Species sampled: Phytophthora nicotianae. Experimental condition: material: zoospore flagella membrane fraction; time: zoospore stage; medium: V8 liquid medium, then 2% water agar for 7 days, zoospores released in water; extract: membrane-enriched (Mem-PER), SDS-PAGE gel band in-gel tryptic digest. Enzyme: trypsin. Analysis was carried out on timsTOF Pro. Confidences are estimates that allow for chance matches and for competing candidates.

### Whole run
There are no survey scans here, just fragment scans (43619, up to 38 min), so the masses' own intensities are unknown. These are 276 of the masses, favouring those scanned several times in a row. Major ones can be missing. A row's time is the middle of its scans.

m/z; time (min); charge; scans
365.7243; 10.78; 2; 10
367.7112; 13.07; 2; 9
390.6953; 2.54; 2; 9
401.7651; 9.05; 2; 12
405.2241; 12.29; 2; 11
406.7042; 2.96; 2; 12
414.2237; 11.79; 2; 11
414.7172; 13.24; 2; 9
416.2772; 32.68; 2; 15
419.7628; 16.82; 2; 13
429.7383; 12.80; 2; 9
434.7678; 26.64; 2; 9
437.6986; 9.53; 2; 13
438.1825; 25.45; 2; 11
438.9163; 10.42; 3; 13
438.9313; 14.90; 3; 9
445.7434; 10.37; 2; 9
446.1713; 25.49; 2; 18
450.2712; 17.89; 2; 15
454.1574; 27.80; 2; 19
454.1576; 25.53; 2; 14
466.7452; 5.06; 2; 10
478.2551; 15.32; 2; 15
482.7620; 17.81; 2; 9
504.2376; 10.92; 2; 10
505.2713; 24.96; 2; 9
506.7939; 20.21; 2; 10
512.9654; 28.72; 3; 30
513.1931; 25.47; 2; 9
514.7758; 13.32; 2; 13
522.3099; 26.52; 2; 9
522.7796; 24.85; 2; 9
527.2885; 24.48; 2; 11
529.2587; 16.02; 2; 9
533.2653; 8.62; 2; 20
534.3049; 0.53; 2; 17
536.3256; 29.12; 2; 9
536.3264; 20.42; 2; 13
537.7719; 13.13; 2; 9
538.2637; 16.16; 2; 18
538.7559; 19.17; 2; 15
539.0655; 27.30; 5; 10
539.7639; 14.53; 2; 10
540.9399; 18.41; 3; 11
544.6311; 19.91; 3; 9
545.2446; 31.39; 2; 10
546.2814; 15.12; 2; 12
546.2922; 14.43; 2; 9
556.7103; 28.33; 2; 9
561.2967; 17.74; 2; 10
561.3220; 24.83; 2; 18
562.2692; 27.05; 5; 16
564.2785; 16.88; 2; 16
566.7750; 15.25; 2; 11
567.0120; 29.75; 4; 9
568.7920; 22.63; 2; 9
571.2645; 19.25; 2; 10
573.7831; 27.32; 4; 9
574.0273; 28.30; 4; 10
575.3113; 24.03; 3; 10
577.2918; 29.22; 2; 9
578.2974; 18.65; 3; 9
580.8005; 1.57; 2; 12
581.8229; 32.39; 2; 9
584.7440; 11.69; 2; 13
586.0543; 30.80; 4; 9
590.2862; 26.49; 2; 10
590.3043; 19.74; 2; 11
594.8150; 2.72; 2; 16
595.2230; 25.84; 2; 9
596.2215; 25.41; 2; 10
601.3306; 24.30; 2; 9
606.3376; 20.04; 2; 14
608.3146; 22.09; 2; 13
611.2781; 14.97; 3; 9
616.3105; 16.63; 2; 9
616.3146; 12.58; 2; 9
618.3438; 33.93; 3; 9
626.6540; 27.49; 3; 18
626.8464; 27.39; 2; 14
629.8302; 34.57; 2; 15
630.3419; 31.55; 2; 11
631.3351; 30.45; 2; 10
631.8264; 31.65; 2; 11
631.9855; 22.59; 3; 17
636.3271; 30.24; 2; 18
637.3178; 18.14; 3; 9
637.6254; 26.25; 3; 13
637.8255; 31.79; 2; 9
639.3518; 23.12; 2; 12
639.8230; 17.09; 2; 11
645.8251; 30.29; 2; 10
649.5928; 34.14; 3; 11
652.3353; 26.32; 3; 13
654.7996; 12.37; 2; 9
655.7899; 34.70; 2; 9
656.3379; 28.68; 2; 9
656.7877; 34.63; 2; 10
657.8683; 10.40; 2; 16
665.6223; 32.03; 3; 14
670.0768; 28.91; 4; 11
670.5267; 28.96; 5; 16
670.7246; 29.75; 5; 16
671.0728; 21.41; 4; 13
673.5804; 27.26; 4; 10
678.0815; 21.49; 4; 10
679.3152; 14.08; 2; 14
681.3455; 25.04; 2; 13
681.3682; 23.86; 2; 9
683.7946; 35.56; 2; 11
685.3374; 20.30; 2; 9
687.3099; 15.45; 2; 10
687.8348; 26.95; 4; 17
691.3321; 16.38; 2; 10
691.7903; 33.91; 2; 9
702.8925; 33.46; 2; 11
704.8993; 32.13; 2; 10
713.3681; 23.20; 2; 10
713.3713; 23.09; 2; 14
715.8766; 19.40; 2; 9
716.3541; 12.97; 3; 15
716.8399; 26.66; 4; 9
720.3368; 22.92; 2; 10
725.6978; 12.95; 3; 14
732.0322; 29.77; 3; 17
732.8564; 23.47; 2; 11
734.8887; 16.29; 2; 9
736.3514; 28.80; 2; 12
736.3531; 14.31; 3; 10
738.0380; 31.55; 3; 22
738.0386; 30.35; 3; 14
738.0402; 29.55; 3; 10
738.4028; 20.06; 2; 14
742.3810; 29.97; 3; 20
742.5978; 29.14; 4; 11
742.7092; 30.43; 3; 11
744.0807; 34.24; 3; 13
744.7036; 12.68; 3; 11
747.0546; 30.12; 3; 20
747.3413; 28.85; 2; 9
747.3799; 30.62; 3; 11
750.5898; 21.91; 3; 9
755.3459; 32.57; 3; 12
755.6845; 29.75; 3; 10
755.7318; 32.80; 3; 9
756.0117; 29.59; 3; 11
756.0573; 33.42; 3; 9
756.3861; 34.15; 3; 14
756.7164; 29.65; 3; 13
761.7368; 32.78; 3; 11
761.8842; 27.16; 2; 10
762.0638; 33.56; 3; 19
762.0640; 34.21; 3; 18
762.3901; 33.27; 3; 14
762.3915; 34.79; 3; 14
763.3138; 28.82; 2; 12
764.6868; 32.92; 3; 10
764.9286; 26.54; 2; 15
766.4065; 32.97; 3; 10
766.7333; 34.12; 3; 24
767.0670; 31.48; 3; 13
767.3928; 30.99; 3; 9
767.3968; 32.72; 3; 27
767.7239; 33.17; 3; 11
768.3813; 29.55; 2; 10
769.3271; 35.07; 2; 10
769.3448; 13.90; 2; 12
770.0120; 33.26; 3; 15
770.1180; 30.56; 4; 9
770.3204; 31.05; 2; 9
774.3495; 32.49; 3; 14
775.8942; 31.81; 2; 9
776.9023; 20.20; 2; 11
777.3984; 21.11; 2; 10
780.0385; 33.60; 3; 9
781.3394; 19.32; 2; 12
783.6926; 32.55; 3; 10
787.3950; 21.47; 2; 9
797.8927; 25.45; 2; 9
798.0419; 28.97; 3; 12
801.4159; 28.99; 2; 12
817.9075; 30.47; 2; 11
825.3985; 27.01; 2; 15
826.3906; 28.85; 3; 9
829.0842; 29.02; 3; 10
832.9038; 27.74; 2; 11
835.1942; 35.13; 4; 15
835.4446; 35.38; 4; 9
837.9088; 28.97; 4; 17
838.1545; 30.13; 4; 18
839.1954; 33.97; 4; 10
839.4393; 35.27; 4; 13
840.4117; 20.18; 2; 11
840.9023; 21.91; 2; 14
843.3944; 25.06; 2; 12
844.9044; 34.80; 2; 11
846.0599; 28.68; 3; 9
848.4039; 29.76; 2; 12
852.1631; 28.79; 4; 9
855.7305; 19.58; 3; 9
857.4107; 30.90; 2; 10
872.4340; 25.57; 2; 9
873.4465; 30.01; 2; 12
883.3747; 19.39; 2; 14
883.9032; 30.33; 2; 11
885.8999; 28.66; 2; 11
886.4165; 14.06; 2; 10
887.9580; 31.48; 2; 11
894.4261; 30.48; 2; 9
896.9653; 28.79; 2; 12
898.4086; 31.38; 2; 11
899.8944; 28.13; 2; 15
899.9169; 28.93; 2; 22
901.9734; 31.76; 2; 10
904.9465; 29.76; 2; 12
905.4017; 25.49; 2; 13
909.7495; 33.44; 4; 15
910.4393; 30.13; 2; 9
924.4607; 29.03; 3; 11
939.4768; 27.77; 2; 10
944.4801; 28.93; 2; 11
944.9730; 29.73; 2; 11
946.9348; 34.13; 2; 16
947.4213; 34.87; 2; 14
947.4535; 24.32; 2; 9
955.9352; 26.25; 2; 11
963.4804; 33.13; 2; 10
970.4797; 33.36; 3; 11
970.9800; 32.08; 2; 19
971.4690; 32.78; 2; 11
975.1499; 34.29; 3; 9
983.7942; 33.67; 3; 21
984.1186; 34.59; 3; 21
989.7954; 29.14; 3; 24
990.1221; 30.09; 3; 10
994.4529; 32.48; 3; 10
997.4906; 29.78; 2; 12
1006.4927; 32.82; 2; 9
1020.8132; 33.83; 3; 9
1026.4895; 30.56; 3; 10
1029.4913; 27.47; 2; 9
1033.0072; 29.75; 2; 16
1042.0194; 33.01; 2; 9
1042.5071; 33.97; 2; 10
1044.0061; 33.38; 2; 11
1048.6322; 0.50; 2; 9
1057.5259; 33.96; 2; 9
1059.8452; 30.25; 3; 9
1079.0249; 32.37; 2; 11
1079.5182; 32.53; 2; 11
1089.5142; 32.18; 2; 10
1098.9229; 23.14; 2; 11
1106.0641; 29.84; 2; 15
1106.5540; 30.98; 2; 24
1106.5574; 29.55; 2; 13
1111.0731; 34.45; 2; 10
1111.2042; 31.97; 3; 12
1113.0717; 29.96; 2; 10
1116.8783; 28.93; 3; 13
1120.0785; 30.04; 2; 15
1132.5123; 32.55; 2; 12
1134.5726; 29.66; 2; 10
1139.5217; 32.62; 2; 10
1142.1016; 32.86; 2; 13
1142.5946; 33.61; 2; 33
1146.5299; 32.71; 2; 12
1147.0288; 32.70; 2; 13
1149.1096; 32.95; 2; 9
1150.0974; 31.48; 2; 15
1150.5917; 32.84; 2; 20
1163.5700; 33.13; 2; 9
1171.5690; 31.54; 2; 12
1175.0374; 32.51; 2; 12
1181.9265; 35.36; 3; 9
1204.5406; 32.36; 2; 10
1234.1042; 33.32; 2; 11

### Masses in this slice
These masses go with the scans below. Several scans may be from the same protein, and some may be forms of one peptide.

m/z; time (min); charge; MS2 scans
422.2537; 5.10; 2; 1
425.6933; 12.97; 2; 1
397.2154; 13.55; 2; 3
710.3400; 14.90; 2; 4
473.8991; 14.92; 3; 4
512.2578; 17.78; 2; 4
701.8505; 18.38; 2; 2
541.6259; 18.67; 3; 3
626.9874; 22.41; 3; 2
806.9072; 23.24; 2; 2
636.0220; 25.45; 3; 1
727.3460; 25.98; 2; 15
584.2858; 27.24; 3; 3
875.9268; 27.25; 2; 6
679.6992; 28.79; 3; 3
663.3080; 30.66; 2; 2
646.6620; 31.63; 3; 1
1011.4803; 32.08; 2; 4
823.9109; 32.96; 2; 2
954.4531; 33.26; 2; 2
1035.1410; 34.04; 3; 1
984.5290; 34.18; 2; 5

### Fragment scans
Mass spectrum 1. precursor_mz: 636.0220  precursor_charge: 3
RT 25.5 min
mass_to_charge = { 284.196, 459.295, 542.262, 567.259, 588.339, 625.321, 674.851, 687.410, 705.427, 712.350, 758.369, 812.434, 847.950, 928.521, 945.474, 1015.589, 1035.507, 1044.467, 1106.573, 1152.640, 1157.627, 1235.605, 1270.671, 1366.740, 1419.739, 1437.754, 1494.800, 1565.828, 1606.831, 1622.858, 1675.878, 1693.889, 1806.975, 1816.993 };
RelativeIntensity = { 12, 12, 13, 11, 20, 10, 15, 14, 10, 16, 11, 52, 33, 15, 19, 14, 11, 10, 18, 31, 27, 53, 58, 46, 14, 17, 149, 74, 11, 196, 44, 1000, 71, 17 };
Ion assignments: {"y4": 459.295, "y5 +E": 588.339, "y6 +V": 687.410, "y9 +SQL": 1015.589, "y10 +H": 1152.640, "y12 +VD": 1366.740, "y13 +A": 1437.754, "y14 +G": 1494.800, "y15 +A": 1565.828, "y16 +G": 1622.858, "y17 +A": 1693.889, "y18 +I": 1806.975, "b3 +VIA": 284.196, "b12": 1106.573, "y11-H2O++": 625.321, "y13-H2O": 1419.739, "y17-H2O": 1675.878}
Putative IDs:
1) VIAGAGAVDHSQLVELAQK: 99%
Source protein: mitochondrial processing peptidase (AM587_10010230, W2LCI8)

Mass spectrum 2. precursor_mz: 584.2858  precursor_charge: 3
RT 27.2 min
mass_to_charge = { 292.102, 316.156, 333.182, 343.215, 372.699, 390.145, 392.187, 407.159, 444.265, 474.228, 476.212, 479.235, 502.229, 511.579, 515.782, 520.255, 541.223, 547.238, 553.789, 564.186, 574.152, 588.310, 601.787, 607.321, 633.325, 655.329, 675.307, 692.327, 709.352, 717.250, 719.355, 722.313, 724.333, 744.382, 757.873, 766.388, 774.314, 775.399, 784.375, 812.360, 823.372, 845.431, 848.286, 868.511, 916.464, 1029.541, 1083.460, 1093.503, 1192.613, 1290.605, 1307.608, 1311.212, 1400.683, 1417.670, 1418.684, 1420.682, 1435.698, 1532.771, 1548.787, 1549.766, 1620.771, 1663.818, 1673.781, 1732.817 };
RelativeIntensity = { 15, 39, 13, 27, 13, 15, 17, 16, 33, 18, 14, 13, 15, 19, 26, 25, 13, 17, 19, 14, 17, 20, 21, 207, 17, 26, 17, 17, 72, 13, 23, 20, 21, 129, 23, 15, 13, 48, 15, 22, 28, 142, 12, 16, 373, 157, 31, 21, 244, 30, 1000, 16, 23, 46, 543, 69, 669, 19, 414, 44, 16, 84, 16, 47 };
Ion assignments: {"y3 +APR": 343.215, "y4 +T": 444.265, "y5 +Y": 607.321, "y6 +H": 744.382, "y6++": 372.699, "y7 +T": 845.431, "y8 +A": 916.464, "y9 +I": 1029.541, "y10 +Y": 1192.613, "y12 +QD": 1435.698, "y13 +L": 1548.787, "y14 +D": 1663.818, "b3 +SDL": 316.156, "b6 +QDY": 722.313, "b11": 1307.608, "y10-NH3++": 588.310, "y11-NH3": 1290.605, "y12-H2O": 1417.670, "y12-NH3": 1418.684, "y12-H2O++": 709.352, "y13-NH3++": 766.388, "b5-H2O": 541.223, "internal DYI": 392.187, "internal QDY": 407.159}
Putative IDs:
1) SDLQDYIATHYTAPR: 99%
Source protein: mitochondrial processing peptidase (AM587_10010230, W2LCI8)

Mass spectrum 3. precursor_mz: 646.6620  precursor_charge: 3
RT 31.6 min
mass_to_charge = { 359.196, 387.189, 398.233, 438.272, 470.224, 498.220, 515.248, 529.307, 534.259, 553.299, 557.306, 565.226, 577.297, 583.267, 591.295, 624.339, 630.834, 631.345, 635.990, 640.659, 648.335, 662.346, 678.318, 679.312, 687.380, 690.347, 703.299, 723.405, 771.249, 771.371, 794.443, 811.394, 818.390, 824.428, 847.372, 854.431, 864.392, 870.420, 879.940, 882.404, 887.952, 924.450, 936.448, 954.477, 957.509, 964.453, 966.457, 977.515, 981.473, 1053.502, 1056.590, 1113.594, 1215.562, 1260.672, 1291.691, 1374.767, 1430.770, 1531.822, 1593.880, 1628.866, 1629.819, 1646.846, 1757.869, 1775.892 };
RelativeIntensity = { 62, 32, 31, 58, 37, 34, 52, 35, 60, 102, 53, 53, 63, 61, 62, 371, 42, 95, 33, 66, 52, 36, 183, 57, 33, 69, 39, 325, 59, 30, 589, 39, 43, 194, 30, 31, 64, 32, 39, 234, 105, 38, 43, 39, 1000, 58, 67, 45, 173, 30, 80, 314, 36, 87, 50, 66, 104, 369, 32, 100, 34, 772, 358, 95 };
Ion assignments: {"y3 +KYK": 438.272, "y4 +D": 553.299, "y5 +A": 624.339, "y6 +V": 723.405, "y7 +A": 794.443, "y8 +Y": 957.509, "y9 +V": 1056.590, "y10 +G": 1113.594, "y10++": 557.306, "y11 +F": 1260.672, "y11++": 630.834, "y12++ +L": 687.380, "y13 +G": 1430.770, "y14 +T": 1531.822, "y15 +D": 1646.846, "y16++ +Q": 887.952, "b5": 565.226, "b6 +L": 678.318, "b8 +FG": 882.404, "b9 +V": 981.473, "b11 +YA": 1215.562, "y15-NH3": 1629.819, "y16-NH3": 1757.869, "b8-H2O": 864.392, "b9-NH3": 964.453, "precursor-H2O+++": 640.659, "internal DTGL": 387.189}
Putative IDs:
1) YQDTGLFGVYAVADKYK: 99%
Source protein: mitochondrial processing peptidase (AM587_10010230, W2LCI8)

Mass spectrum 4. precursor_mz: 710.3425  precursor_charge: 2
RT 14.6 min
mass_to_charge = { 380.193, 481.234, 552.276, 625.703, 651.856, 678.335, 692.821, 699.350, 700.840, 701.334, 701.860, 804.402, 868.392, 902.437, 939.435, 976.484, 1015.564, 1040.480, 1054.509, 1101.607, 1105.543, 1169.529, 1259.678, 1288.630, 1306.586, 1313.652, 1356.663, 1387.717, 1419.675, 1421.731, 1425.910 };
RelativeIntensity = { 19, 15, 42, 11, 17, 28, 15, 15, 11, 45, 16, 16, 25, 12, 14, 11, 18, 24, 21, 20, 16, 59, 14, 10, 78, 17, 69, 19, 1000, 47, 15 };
Ion assignments: {"y8": 868.392, "y9 +A": 939.435, "y10 +T": 1040.480, "y11 +E": 1169.529, "y12 +H": 1306.586, "b3 +LHE": 380.193, "b4 +T": 481.234, "b5 +A": 552.276, "b6 +F": 699.350, "y8-CH4SO": 804.402, "y10-CH4SO": 976.484, "precursor-CH4SO++": 678.335, "precursor-H2O++": 701.334, "precursor": 1419.675}
Putative IDs:
1) LHETAFM(ox)GN(deam)GLGR: 85%
2) anything else: 15%
Source protein: mitochondrial processing peptidase (AM587_10010230, W2LCI8)

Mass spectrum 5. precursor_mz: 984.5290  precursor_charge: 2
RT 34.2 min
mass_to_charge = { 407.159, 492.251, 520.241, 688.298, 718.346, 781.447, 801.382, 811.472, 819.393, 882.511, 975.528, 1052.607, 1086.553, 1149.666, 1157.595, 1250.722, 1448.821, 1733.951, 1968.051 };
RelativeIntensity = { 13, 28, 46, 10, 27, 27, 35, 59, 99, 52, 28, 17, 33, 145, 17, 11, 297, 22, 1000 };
Ion assignments: {"y7": 811.472, "y8 +A": 882.511, "y10 +AV": 1052.607, "y11 +P": 1149.666, "y12 +T": 1250.722, "y14 +PT": 1448.821, "y15++ +L": 781.447, "y17 +GD": 1733.951, "b4": 407.159, "b5 +L": 520.241, "b7 +PT": 718.346, "b8 +T": 819.393, "b11 +PAV": 1086.553, "b12 +A": 1157.595, "b8-H2O": 801.382, "a5": 492.251, "precursor-H2O++": 975.528, "precursor": 1968.051}
Putative IDs:
1) SFGDLPTTPAVAPTLEPVR: 90%
Source protein: mitochondrial processing peptidase (AM587_10010230, W2LCI8)

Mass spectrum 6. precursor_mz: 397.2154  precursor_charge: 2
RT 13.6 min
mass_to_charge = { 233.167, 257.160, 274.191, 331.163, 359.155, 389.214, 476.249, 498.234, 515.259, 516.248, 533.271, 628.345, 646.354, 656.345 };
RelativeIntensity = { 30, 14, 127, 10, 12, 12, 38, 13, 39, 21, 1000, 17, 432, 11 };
Ion assignments: {"y2 +VR": 274.191, "y3 +D": 389.214, "y4 +S": 476.249, "y5 +G": 533.271, "y6 +L": 646.354, "y2-NH3": 257.160, "y5-H2O": 515.259, "y5-NH3": 516.248, "y6-H2O": 628.345, "a2": 233.167, "internal GSDV": 359.155}
Putative IDs:
1) FLGSDVR: 99%
Source protein: mitochondrial processing peptidase (AM587_10010230, W2LCI8)

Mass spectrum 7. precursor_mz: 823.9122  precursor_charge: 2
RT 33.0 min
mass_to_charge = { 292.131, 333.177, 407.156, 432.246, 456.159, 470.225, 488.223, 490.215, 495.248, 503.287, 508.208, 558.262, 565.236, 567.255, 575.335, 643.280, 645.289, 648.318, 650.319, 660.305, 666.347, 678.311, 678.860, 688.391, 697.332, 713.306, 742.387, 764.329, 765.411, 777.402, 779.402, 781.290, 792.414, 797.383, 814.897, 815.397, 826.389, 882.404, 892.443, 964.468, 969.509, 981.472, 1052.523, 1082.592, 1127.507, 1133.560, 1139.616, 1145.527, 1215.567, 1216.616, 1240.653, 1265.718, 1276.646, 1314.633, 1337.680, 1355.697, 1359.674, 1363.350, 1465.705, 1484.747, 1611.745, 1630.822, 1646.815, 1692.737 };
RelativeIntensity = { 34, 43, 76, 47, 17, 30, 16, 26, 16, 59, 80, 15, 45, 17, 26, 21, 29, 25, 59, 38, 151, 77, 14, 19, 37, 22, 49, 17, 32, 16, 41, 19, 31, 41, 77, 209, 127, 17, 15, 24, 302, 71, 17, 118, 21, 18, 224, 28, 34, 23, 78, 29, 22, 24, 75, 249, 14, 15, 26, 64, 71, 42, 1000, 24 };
Compared with scan 3, this peptide measures about 291.15 Da lighter. The peaks in common include that scan's b5, b6, b8, b9 and b11. Moved by the same mass: scan 3's y5 to 333.177 (y3 here), y6 to 432.246 (y4 here), y7 to 503.287 (y5 here), y8 to 666.347 (y6 here), y11 to 969.509 (y9 here).
Ion assignments: {"y3 +ADK": 333.177, "y4 +V": 432.246, "y5 +A": 503.287, "y6 +Y": 666.347, "y7 +V": 765.411, "y9 +FG": 969.509, "y10 +L": 1082.592, "y11 +G": 1139.616, "y12 +T": 1240.653, "y13 +D": 1355.697, "y14++ +Q": 742.387, "b2 +YQ": 292.131, "b3 +D": 407.156, "b4 +T": 508.208, "b5 +G": 565.236, "b6 +L": 678.311, "b8 +FG": 882.404, "b9 +V": 981.472, "b11 +YA": 1215.567, "b12 +V": 1314.633, "y13-H2O": 1337.680, "y14-H2O": 1465.705, "b6-H2O": 660.305, "b10-NH3": 1127.507, "a6": 650.319, "precursor-H2O++": 814.897, "precursor-NH3++": 815.397, "precursor": 1646.815}
Putative IDs:
1) YQDTGLFGVYAVADK: 99%
Source protein: mitochondrial processing peptidase (AM587_10010230, W2LCI8)

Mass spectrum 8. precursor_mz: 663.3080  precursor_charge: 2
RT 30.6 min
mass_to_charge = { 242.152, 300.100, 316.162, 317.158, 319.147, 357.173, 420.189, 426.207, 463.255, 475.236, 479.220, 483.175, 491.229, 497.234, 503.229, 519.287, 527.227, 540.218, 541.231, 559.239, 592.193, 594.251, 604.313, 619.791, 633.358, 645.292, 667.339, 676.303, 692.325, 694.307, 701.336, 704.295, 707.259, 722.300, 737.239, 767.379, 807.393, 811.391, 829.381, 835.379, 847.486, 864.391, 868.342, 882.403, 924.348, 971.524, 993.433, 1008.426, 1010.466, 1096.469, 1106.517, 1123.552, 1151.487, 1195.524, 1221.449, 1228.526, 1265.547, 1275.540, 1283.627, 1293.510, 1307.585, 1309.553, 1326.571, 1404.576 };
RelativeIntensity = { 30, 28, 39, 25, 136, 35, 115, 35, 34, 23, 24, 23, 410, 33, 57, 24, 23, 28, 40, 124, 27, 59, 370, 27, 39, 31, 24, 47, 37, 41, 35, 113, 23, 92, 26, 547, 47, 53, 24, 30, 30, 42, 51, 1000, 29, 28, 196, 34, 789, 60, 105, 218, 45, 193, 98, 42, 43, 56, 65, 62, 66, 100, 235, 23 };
Against scan 2, this peptide measures about 425.23 Da lighter. Recurring here: that scan's b6. Shifted by that mass: that scan's y6 to 319.147 (y2 here), y7 to 420.189 (y3 here), y8 to 491.229 (y4 here), y9 to 604.313 (y5 here), y10 to 767.379 (y6 here).
Ion assignments: {"y2 +HY": 319.147, "y3 +T": 420.189, "y4 +A": 491.229, "y5 +I": 604.313, "y6 +Y": 767.379, "y7 +D": 882.403, "y8 +Q": 1010.466, "y9 +L": 1123.552, "y10++ +D": 619.791, "b5": 559.239, "b6 +Y": 722.300, "b7 +I": 835.379, "y7-H2O": 864.391, "y8-NH3": 993.433, "y9-NH3": 1106.517, "b4-H2O": 426.207, "b5-H2O": 541.231, "b6-H2O": 704.295, "a6": 694.307, "a7": 807.393, "internal LQ": 242.152}
Putative IDs:
1) SDLQDYIATHY: 99%
Source protein: mitochondrial processing peptidase (AM587_10010230, W2LCI8)

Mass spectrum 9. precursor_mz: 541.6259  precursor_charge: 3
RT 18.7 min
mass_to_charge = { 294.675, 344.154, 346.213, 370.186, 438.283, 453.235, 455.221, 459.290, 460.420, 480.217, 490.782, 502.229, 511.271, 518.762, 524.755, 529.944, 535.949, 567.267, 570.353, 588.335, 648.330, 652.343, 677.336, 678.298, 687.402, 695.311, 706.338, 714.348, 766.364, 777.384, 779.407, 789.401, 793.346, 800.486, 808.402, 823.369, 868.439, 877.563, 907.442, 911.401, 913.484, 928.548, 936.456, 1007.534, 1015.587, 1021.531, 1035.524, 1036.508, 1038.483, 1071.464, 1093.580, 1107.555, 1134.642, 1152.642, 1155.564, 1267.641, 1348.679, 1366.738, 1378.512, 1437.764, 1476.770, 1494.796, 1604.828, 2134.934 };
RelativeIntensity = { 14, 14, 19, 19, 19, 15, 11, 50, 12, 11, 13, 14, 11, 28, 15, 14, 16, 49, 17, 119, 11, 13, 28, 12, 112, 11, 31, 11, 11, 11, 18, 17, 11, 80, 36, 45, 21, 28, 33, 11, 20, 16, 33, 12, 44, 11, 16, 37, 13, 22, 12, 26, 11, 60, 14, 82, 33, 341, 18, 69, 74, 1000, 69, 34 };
Against scan 1, the neutral mass is about 283.19 Da lighter. Recurring here: that scan's y4, y5, y6, y9, y10, y12, y13 and y14. Moved by the same mass: that scan's b12 to 823.369 (b9 here).
Ion assignments: {"y3 +AQK": 346.213, "y4 +L": 459.290, "y5 +E": 588.335, "y5++": 294.675, "y6 +V": 687.402, "y7 +L": 800.486, "y8 +Q": 928.548, "y9 +S": 1015.587, "y10 +H": 1152.642, "y11 +D": 1267.641, "y12 +V": 1366.738, "y13 +A": 1437.764, "y14 +G": 1494.796, "b8": 695.311, "b9 +Q": 823.369, "b10 +L": 936.456, "b11 +V": 1035.524, "b14 +ELA": 1348.679, "b15 +Q": 1476.770, "y10-H2O": 1134.642, "a11": 1007.534, "precursor-NH3+++": 535.949}
Putative IDs:
1) GAGAVDHSQLVELAQK: 99%
Source protein: mitochondrial processing peptidase (AM587_10010230, W2LCI8)

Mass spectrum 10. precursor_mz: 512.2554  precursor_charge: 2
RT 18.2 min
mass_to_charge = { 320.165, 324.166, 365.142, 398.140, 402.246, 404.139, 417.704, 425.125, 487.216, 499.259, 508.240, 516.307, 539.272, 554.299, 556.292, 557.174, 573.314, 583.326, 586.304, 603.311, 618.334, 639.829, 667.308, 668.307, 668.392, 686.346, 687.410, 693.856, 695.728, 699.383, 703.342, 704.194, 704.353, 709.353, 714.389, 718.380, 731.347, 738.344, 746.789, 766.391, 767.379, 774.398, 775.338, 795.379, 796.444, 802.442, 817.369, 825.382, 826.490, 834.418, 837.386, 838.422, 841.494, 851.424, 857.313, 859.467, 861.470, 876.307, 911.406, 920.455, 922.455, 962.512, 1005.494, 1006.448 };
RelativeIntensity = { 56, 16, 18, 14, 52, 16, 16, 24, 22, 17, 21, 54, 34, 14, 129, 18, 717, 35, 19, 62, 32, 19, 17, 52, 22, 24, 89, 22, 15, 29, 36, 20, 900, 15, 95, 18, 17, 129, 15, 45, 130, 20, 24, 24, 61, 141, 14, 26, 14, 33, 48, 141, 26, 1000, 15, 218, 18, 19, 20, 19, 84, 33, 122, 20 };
Ion assignments: {"y4": 402.246, "y6 +GN": 573.314, "y7 +M": 704.353, "y8 +F": 851.424, "y9 +A": 922.455, "b3 +TAF": 320.165, "y5-NH3": 499.259, "y6-NH3": 556.292, "y8-NH3++": 417.704, "b8-NH3": 775.338}
Putative IDs:
1) TAFMGNGLGR: 99%
Source protein: mitochondrial processing peptidase (AM587_10010230, W2LCI8)

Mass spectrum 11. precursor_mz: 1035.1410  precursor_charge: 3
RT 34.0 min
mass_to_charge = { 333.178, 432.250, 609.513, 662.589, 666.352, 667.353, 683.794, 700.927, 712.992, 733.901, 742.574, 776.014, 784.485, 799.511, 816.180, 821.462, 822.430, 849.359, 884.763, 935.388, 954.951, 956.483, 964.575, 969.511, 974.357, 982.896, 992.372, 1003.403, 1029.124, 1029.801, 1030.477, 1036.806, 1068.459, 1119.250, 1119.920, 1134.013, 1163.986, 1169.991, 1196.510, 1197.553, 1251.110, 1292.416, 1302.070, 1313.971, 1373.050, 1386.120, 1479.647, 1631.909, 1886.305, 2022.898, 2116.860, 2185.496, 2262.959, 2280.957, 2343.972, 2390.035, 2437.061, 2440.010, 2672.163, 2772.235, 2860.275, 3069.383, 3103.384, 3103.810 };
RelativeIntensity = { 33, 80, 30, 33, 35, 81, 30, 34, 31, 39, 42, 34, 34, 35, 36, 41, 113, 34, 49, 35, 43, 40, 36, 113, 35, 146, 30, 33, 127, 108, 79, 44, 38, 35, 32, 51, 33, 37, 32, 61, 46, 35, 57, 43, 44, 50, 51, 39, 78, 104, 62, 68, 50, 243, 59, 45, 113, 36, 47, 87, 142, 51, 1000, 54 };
Compared with scan 7, the neutral mass is about 1456.59 Da heavier. Shared peaks include scan 7's y3, y4, y6 and y9. Shifted by that mass: that scan's b11 to 2672.163 (b23 here).
Ion assignments: {"y3 +ADK": 333.178, "y4 +V": 432.250, "y6 +YA": 666.352, "y8 +GV": 822.430, "y9 +F": 969.511, "b8": 935.388, "b10 +FN": 1196.510, "b16++": 982.896, "b20++": 1169.991, "b23 +VYA": 2672.163, "b24++ +V": 1386.120, "y24-H2O": 2772.235, "b18-H2O": 2116.860, "precursor-H2O+++": 1029.124, "precursor": 3103.384}
Putative IDs:
1) ELAHSYM(ox)SFNTC(cam)YQDTGLFGVYAVADK: 90%
Source protein: mitochondrial processing peptidase (AM587_10010230, W2LCI8)

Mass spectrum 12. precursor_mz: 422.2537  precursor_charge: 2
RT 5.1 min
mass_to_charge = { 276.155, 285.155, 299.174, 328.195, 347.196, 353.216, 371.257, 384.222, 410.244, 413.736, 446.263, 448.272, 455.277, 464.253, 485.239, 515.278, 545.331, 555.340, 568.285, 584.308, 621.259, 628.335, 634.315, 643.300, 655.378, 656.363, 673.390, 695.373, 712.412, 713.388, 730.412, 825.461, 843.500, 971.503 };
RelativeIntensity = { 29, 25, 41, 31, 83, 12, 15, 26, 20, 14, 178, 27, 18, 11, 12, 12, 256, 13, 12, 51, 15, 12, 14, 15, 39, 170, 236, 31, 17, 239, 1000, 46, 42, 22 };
Ion assignments: {"y2 +EK": 276.155, "y3 +A": 347.196, "y4 +V": 446.263, "y5 +V": 545.331, "y6 +Q": 673.390, "y7 +G": 730.412, "b3 +LGQ": 299.174, "y6-H2O": 655.378, "y6-NH3": 656.363, "y6-H2O++": 328.195, "y7-NH3": 713.388, "precursor-NH3++": 413.736, "precursor": 843.500, "internal GQV": 285.155}
Putative IDs:
1) LGQVVAEK: 99%
Source protein: mitochondrial processing peptidase (AM587_10010230, W2LCI8)

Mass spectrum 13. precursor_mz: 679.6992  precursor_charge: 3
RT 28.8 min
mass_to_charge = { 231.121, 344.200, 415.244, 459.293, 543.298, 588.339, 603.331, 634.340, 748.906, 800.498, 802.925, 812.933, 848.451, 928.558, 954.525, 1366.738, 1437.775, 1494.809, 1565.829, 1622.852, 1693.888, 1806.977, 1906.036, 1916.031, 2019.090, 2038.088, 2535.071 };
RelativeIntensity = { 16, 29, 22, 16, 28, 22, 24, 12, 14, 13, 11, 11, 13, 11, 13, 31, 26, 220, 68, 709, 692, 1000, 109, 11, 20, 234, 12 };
Relative to scan 1, this peptide measures about 131.03 Da heavier. The peaks in common include scan 1's y5, y12, y13, y14, y15, y16, y17 and y18.
Ion assignments: {"y4": 459.293, "y5 +E": 588.339, "y7 +LV": 800.498, "y8 +Q": 928.558, "y11++ +DHS": 634.340, "y12 +V": 1366.738, "y13 +A": 1437.775, "y14 +G": 1494.809, "y15 +A": 1565.829, "y16 +G": 1622.852, "y17 +A": 1693.888, "y18 +I": 1806.977, "y19 +V": 1906.036, "b3 +MVI": 344.200, "b4 +A": 415.244, "b6 +GA": 543.298, "y16-H2O++": 802.925}
Putative IDs:
1) MVIAGAGAVDHSQLVELAQK: 99%
Source protein: mitochondrial processing peptidase (AM587_10010230, W2LCI8)

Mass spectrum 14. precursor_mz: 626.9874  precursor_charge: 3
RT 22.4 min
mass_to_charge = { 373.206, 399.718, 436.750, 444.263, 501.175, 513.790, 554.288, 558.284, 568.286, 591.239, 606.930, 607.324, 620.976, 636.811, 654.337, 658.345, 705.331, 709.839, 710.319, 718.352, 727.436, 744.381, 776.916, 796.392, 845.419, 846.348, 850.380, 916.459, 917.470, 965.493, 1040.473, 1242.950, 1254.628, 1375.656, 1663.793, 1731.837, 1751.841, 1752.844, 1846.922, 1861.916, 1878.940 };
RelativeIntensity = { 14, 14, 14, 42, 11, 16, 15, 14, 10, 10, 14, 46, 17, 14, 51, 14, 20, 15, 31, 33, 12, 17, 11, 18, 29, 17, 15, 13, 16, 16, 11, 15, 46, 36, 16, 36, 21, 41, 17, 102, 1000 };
Against scan 2, the neutral mass is about 128.10 Da heavier. Recurring here: scan 2's y4, y5, y6, y7, y8 and y14.
Ion assignments: {"y4": 444.263, "y5 +Y": 607.324, "y6 +H": 744.381, "y7 +T": 845.419, "y8 +A": 916.459, "y14": 1663.793, "b7": 850.380, "b10++ +IAT": 568.286, "b11++ +H": 636.811, "b12++ +Y": 718.352, "b5-H2O": 554.288, "b11-H2O": 1254.628, "b12-NH3++": 709.839, "precursor-H2O+++": 620.976, "precursor": 1878.940}
Putative IDs:
1) KSDLQDYIATHYTAPR: 90%
Source protein: mitochondrial processing peptidase (AM587_10010230, W2LCI8)

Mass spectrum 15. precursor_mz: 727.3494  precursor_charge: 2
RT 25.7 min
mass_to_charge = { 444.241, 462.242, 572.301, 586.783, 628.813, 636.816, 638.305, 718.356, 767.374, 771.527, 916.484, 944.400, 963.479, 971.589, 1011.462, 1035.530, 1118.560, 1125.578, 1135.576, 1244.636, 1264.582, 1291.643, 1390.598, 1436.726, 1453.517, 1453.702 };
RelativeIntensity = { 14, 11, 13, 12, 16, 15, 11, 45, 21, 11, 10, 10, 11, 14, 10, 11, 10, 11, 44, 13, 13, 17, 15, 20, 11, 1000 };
Ion assignments: {"y6": 767.374, "b4": 444.241, "b5 +Q": 572.301, "b8 +DYI": 963.479, "b10 +AT": 1135.576, "b11++ +H": 636.816, "precursor-H2O++": 718.356, "precursor": 1453.702}
Putative IDs:
1) KSDLQDYIATHY: 90%
Source protein: mitochondrial processing peptidase (AM587_10010230, W2LCI8)

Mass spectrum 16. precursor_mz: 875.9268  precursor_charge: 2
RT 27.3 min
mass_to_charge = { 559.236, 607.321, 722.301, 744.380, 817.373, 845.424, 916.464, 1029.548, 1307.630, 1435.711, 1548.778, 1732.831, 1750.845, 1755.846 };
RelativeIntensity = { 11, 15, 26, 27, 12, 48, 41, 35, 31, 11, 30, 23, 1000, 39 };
The same neutral mass as scan 2, in a different charge state and at about the same time. Shared peaks include scan 2's b6, y5, y6, y7, y8, y9, y12 and y13.
Ion assignments: {"y5": 607.321, "y6 +H": 744.380, "y7 +T": 845.424, "y8 +A": 916.464, "y9 +I": 1029.548, "y11 +DY": 1307.630, "y12 +Q": 1435.711, "y13 +L": 1548.778, "b5": 559.236, "b6 +Y": 722.301, "b7-H2O": 817.373, "precursor": 1750.845}
Putative IDs:
1) SDLQDYIATHYTAPR: 99%
Source protein: mitochondrial processing peptidase (AM587_10010230, W2LCI8)

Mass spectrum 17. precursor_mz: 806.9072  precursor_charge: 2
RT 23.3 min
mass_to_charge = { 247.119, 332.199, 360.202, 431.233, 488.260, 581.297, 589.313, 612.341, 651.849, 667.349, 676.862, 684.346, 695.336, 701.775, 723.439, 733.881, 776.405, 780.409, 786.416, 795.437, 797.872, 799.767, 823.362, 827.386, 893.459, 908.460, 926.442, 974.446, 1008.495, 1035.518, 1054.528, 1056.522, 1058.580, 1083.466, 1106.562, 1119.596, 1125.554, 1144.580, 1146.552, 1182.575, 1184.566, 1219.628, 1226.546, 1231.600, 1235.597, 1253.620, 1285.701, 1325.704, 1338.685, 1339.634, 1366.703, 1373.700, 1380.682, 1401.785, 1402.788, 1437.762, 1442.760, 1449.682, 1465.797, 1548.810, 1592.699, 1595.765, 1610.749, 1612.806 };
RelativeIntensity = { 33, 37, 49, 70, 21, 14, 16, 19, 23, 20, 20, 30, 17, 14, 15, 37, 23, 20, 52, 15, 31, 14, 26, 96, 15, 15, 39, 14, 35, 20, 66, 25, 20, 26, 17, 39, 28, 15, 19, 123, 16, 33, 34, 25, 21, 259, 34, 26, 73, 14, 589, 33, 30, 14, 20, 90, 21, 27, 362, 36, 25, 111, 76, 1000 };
Ion assignments: {"y7": 827.386, "y8 +V": 926.442, "y10 +GA": 1054.528, "y12 +GA": 1182.575, "y13 +A": 1253.620, "y15 +VI": 1465.797, "b3 +M(ox)VI": 360.202, "b4 +A": 431.233, "b5 +G": 488.260, "b9": 786.416, "b12 +DHS": 1125.554, "b14 +QL": 1366.703, "y6-NH3": 695.336, "y8-H2O": 908.460, "b13-H2O": 1235.597, "a3": 332.199, "a14": 1338.685, "precursor": 1612.806}
Putative IDs:
1) M(ox)VIAGAGAVDHSQLVE: 99%
Source protein: mitochondrial processing peptidase (AM587_10010230, W2LCI8)

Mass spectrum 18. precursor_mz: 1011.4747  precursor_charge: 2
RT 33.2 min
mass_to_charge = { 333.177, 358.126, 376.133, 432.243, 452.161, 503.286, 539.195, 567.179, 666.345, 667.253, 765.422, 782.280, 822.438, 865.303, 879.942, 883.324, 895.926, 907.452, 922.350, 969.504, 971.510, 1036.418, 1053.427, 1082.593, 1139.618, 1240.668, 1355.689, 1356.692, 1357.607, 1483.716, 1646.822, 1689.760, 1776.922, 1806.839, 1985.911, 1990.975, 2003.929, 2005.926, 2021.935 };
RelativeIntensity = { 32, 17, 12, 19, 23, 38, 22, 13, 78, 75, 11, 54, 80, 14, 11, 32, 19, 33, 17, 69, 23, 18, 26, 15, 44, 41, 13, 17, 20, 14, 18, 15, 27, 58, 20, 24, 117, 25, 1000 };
Compared with scan 7, this peptide measures about 375.12 Da heavier. Recurring here: scan 7's y5, y6, y7, y9, y10, y11, y12 and y13. Moved by the same mass: that scan's b2 to 667.253 (b5 here), b3 to 782.280 (b6 here), b4 to 883.324 (b7 here), b6 to 1053.427 (b9 here), b12 to 1689.760 (b15 here).
Ion assignments: {"y3 +ADK": 333.177, "y4 +V": 432.243, "y5 +A": 503.286, "y6 +Y": 666.345, "y7 +V": 765.422, "y8 +G": 822.438, "y9 +F": 969.504, "y10 +L": 1082.593, "y11 +G": 1139.618, "y12 +T": 1240.668, "y13 +D": 1355.689, "y14 +Q": 1483.716, "y15 +Y": 1646.822, "y16 +C(cam)": 1806.839, "b3 +NTC(cam)": 376.133, "b4 +Y": 539.195, "b5 +Q": 667.253, "b6 +D": 782.280, "b7 +T": 883.324, "b9 +GL": 1053.427, "b15": 1689.760, "b7-H2O": 865.303, "b8-H2O": 922.350, "b9-NH3": 1036.418, "precursor": 2021.935, "internal C(cam)YQ": 452.161, "y13 isotope": 1356.692}
Putative IDs:
1) NTC(cam)YQDTGLFGVYAVADK: 99%
Source protein: mitochondrial processing peptidase (AM587_10010230, W2LCI8)

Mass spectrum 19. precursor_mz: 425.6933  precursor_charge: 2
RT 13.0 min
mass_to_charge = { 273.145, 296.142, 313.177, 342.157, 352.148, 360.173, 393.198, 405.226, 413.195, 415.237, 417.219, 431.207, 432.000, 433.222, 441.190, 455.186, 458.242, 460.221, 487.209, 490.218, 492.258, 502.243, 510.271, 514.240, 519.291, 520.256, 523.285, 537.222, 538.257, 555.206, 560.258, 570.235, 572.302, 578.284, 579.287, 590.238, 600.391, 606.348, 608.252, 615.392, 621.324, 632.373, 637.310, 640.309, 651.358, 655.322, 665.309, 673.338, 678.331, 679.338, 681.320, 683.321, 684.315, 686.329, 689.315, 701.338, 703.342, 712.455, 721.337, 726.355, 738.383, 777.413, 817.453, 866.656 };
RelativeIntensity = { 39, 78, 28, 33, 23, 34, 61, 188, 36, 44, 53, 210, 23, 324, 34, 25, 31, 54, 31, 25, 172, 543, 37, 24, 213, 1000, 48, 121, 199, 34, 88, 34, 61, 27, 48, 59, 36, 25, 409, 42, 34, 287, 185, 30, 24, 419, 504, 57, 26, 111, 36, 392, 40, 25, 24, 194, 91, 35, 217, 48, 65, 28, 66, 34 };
Ion assignments: {"y4": 537.222, "y5 +A": 608.252, "y6 +L": 721.337, "b5": 538.257, "b6 +Y": 701.338, "y5-H2O": 590.238, "b4-H2O": 433.222, "b5-H2O": 520.256, "b6-H2O": 683.321, "b6-H2O++": 342.157, "a5": 510.271, "a6": 673.338}
Putative IDs:
1) ELAHSYM: 98%
Source protein: mitochondrial processing peptidase (AM587_10010230, W2LCI8)

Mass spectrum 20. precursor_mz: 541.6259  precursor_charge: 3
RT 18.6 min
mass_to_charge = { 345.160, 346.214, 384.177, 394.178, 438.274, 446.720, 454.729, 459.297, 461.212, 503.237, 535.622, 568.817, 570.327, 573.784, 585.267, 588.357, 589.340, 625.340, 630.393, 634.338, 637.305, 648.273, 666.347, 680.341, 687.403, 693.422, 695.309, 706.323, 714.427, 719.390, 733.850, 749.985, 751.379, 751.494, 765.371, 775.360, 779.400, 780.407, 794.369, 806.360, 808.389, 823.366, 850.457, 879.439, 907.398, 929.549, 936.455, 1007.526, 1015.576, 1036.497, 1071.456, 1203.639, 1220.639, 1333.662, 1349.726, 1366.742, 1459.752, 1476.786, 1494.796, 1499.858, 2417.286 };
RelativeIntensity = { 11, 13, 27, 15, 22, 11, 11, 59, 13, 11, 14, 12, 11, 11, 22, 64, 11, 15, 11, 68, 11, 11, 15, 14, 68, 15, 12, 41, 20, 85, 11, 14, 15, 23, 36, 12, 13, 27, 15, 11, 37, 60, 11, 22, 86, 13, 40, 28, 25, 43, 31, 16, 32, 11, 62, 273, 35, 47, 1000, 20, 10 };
The same precursor as scan 9 and at about the same time. The peaks in common include that scan's b9, b10, y3, y4, y6, y9, y12 and y14.
Ion assignments: {"y3 +AQK": 346.214, "y4 +L": 459.297, "y6 +VE": 687.403, "y9 +SQL": 1015.576, "y11++ +DH": 634.338, "y12 +V": 1366.742, "y13++ +A": 719.390, "y14 +G": 1494.796, "b8": 695.309, "b9 +Q": 823.366, "b10 +L": 936.455, "y5-H2O": 570.327, "y11-H2O++": 625.340, "y12-NH3": 1349.726, "y14-H2O": 1476.786, "b12-H2O++": 573.784, "precursor-H2O+++": 535.622}
Putative IDs:
1) GAGAVDHSQLVELAQK: 99%
Source protein: mitochondrial processing peptidase (AM587_10010230, W2LCI8)

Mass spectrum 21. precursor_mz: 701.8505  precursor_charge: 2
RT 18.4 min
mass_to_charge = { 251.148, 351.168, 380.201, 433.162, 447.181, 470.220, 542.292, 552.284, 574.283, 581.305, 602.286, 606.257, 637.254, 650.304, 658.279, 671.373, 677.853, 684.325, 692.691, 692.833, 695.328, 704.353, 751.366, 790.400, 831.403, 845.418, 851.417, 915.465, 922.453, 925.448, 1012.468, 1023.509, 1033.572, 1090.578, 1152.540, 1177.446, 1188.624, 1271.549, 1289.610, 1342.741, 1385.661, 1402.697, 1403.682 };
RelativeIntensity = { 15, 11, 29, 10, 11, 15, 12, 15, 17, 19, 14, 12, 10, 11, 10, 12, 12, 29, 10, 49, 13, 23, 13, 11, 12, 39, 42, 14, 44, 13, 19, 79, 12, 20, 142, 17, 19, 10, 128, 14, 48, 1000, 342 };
Compared with scan 10, the neutral mass is about 379.19 Da heavier. Recurring here: scan 10's y7, y8 and y9.
Ion assignments: {"y7": 704.353, "y8 +F": 851.417, "y9 +A": 922.453, "y10 +T": 1023.509, "y11 +E": 1152.540, "y12 +H": 1289.610, "b2 +LH": 251.148, "b5 +ETA": 552.284, "precursor-H2O++": 692.833, "precursor": 1402.697}
Putative IDs:
1) LHETAFMGNGLGR: 99%
Source protein: mitochondrial processing peptidase (AM587_10010230, W2LCI8)

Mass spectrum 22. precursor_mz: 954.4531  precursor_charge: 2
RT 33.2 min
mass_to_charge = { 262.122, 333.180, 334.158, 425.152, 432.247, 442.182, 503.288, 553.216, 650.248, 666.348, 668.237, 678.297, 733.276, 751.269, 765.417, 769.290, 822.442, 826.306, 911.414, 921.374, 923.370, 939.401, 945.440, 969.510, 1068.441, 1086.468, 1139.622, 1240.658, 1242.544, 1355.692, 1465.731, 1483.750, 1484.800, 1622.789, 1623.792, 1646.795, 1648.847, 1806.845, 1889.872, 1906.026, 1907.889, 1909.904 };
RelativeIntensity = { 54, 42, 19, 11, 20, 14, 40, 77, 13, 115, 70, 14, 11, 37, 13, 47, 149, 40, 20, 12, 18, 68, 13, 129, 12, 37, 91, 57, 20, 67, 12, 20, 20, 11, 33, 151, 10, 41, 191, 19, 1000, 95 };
Against scan 18, this peptide measures about 114.04 Da lighter. Recurring here: that scan's y7, y8, y9, y11, y12, y13, y15 and y16. Moved by the same mass: that scan's b4 to 425.152 (b3 here), b5 to 553.216 (b4 here), b6 to 668.237 (b5 here), b7 to 769.290 (b6 here), b9 to 939.401 (b8 here).
Ion assignments: {"y3 +ADK": 333.180, "y4 +V": 432.247, "y5 +A": 503.288, "y6 +Y": 666.348, "y7 +V": 765.417, "y8 +G": 822.442, "y9 +F": 969.510, "y11 +GL": 1139.622, "y12 +T": 1240.658, "y13 +D": 1355.692, "y14 +Q": 1483.750, "y15 +Y": 1646.795, "y16 +C(cam)": 1806.845, "b3 +TC(cam)Y": 425.152, "b4 +Q": 553.216, "b5 +D": 668.237, "b6 +T": 769.290, "b7 +G": 826.306, "b8 +L": 939.401, "b9 +F": 1086.468, "b11 +GV": 1242.544, "y14-H2O": 1465.731, "b6-H2O": 751.269, "b8-H2O": 921.374, "b9-H2O": 1068.441, "precursor-H2O++": 945.440, "precursor": 1907.889}
Putative IDs:
1) TC(cam)YQDTGLFGVYAVADK: 99%
Source protein: mitochondrial processing peptidase (AM587_10010230, W2LCI8)

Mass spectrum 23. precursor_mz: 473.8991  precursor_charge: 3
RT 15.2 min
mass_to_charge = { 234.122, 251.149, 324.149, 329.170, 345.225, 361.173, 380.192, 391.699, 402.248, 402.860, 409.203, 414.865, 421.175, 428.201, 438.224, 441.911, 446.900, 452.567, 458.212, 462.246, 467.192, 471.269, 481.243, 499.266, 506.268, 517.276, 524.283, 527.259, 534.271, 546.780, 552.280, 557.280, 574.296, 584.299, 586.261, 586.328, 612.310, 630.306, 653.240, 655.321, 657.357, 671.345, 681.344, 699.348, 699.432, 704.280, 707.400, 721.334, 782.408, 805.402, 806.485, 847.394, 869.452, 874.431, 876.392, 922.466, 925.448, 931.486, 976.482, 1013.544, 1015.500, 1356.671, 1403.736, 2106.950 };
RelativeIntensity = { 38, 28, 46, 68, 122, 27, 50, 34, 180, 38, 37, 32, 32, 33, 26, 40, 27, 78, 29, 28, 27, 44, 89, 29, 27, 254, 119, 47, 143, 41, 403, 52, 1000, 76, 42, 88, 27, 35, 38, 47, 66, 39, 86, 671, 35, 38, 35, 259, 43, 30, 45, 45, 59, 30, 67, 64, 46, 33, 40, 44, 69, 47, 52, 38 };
Same neutral mass as scan 4, at another charge. Shared peaks include that scan's b3, b4, b5 and b6.
Ion assignments: {"y3 +LGR": 345.225, "y4 +G": 402.248, "y5 +N(deam)": 517.276, "y6 +G": 574.296, "y7 +M(ox)": 721.334, "y7++": 361.173, "b2 +LH": 251.149, "b3 +E": 380.192, "b4 +T": 481.243, "b5 +A": 552.280, "b6 +F": 699.348, "y7-CH4SO++": 329.170, "b5-H2O": 534.271, "b6-H2O": 681.344, "b11-NH3++": 586.261, "a5": 524.283, "precursor-CH4SO+++": 452.567}
Putative IDs:
1) LHETAFM(ox)GN(deam)GLGR: 99%
Source protein: mitochondrial processing peptidase (AM587_10010230, W2LCI8)

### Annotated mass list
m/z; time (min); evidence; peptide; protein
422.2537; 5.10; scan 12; LGQVVAEK; mitochondrial processing peptidase (W2LCI8)
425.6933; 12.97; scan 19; ELAHSYM; mitochondrial processing peptidase (W2LCI8)
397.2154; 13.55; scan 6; FLGSDVR; mitochondrial processing peptidase (W2LCI8)
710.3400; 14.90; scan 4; LHETAFM(ox)GN(deam)GLGR; mitochondrial processing peptidase (W2LCI8)
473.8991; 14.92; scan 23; LHETAFM(ox)GN(deam)GLGR; mitochondrial processing peptidase (W2LCI8)
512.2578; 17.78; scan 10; TAFMGNGLGR; mitochondrial processing peptidase (W2LCI8)
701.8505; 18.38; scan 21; LHETAFMGNGLGR; mitochondrial processing peptidase (W2LCI8)
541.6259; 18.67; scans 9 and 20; GAGAVDHSQLVELAQK; mitochondrial processing peptidase (W2LCI8)
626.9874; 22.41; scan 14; KSDLQDYIATHYTAPR; mitochondrial processing peptidase (W2LCI8)
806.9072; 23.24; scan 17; M(ox)VIAGAGAVDHSQLVE; mitochondrial processing peptidase (W2LCI8)
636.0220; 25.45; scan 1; VIAGAGAVDHSQLVELAQK; mitochondrial processing peptidase (W2LCI8)
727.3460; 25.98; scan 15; KSDLQDYIATHY; mitochondrial processing peptidase (W2LCI8)
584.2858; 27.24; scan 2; SDLQDYIATHYTAPR; mitochondrial processing peptidase (W2LCI8)
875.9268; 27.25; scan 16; SDLQDYIATHYTAPR; mitochondrial processing peptidase (W2LCI8)
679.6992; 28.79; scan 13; MVIAGAGAVDHSQLVELAQK; mitochondrial processing peptidase (W2LCI8)
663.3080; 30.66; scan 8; SDLQDYIATHY; mitochondrial processing peptidase (W2LCI8)
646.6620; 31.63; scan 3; YQDTGLFGVYAVADKYK; mitochondrial processing peptidase (W2LCI8)
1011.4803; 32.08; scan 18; NTC(cam)YQDTGLFGVYAVADK; mitochondrial processing peptidase (W2LCI8)
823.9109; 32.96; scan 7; YQDTGLFGVYAVADK; mitochondrial processing peptidase (W2LCI8)
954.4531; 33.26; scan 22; TC(cam)YQDTGLFGVYAVADK; mitochondrial processing peptidase (W2LCI8)
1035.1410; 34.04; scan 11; ELAHSYM(ox)SFNTC(cam)YQDTGLFGVYAVADK; mitochondrial processing peptidase (W2LCI8)
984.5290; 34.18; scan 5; SFGDLPTTPAVAPTLEPVR; mitochondrial processing peptidase (W2LCI8)

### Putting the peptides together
- Scans 1, 2, 3, 4, 5, 6, 7, 8, 9, 10, 11, 12, 13, 14, 15, 16, 17, 18, 19, 20, 21, 22 and 23: 19 peptides of mitochondrial processing peptidase (AM587_10010230, W2LCI8). These scans cover residues 175-187, 201-262 and 314-350 of its 466 residues.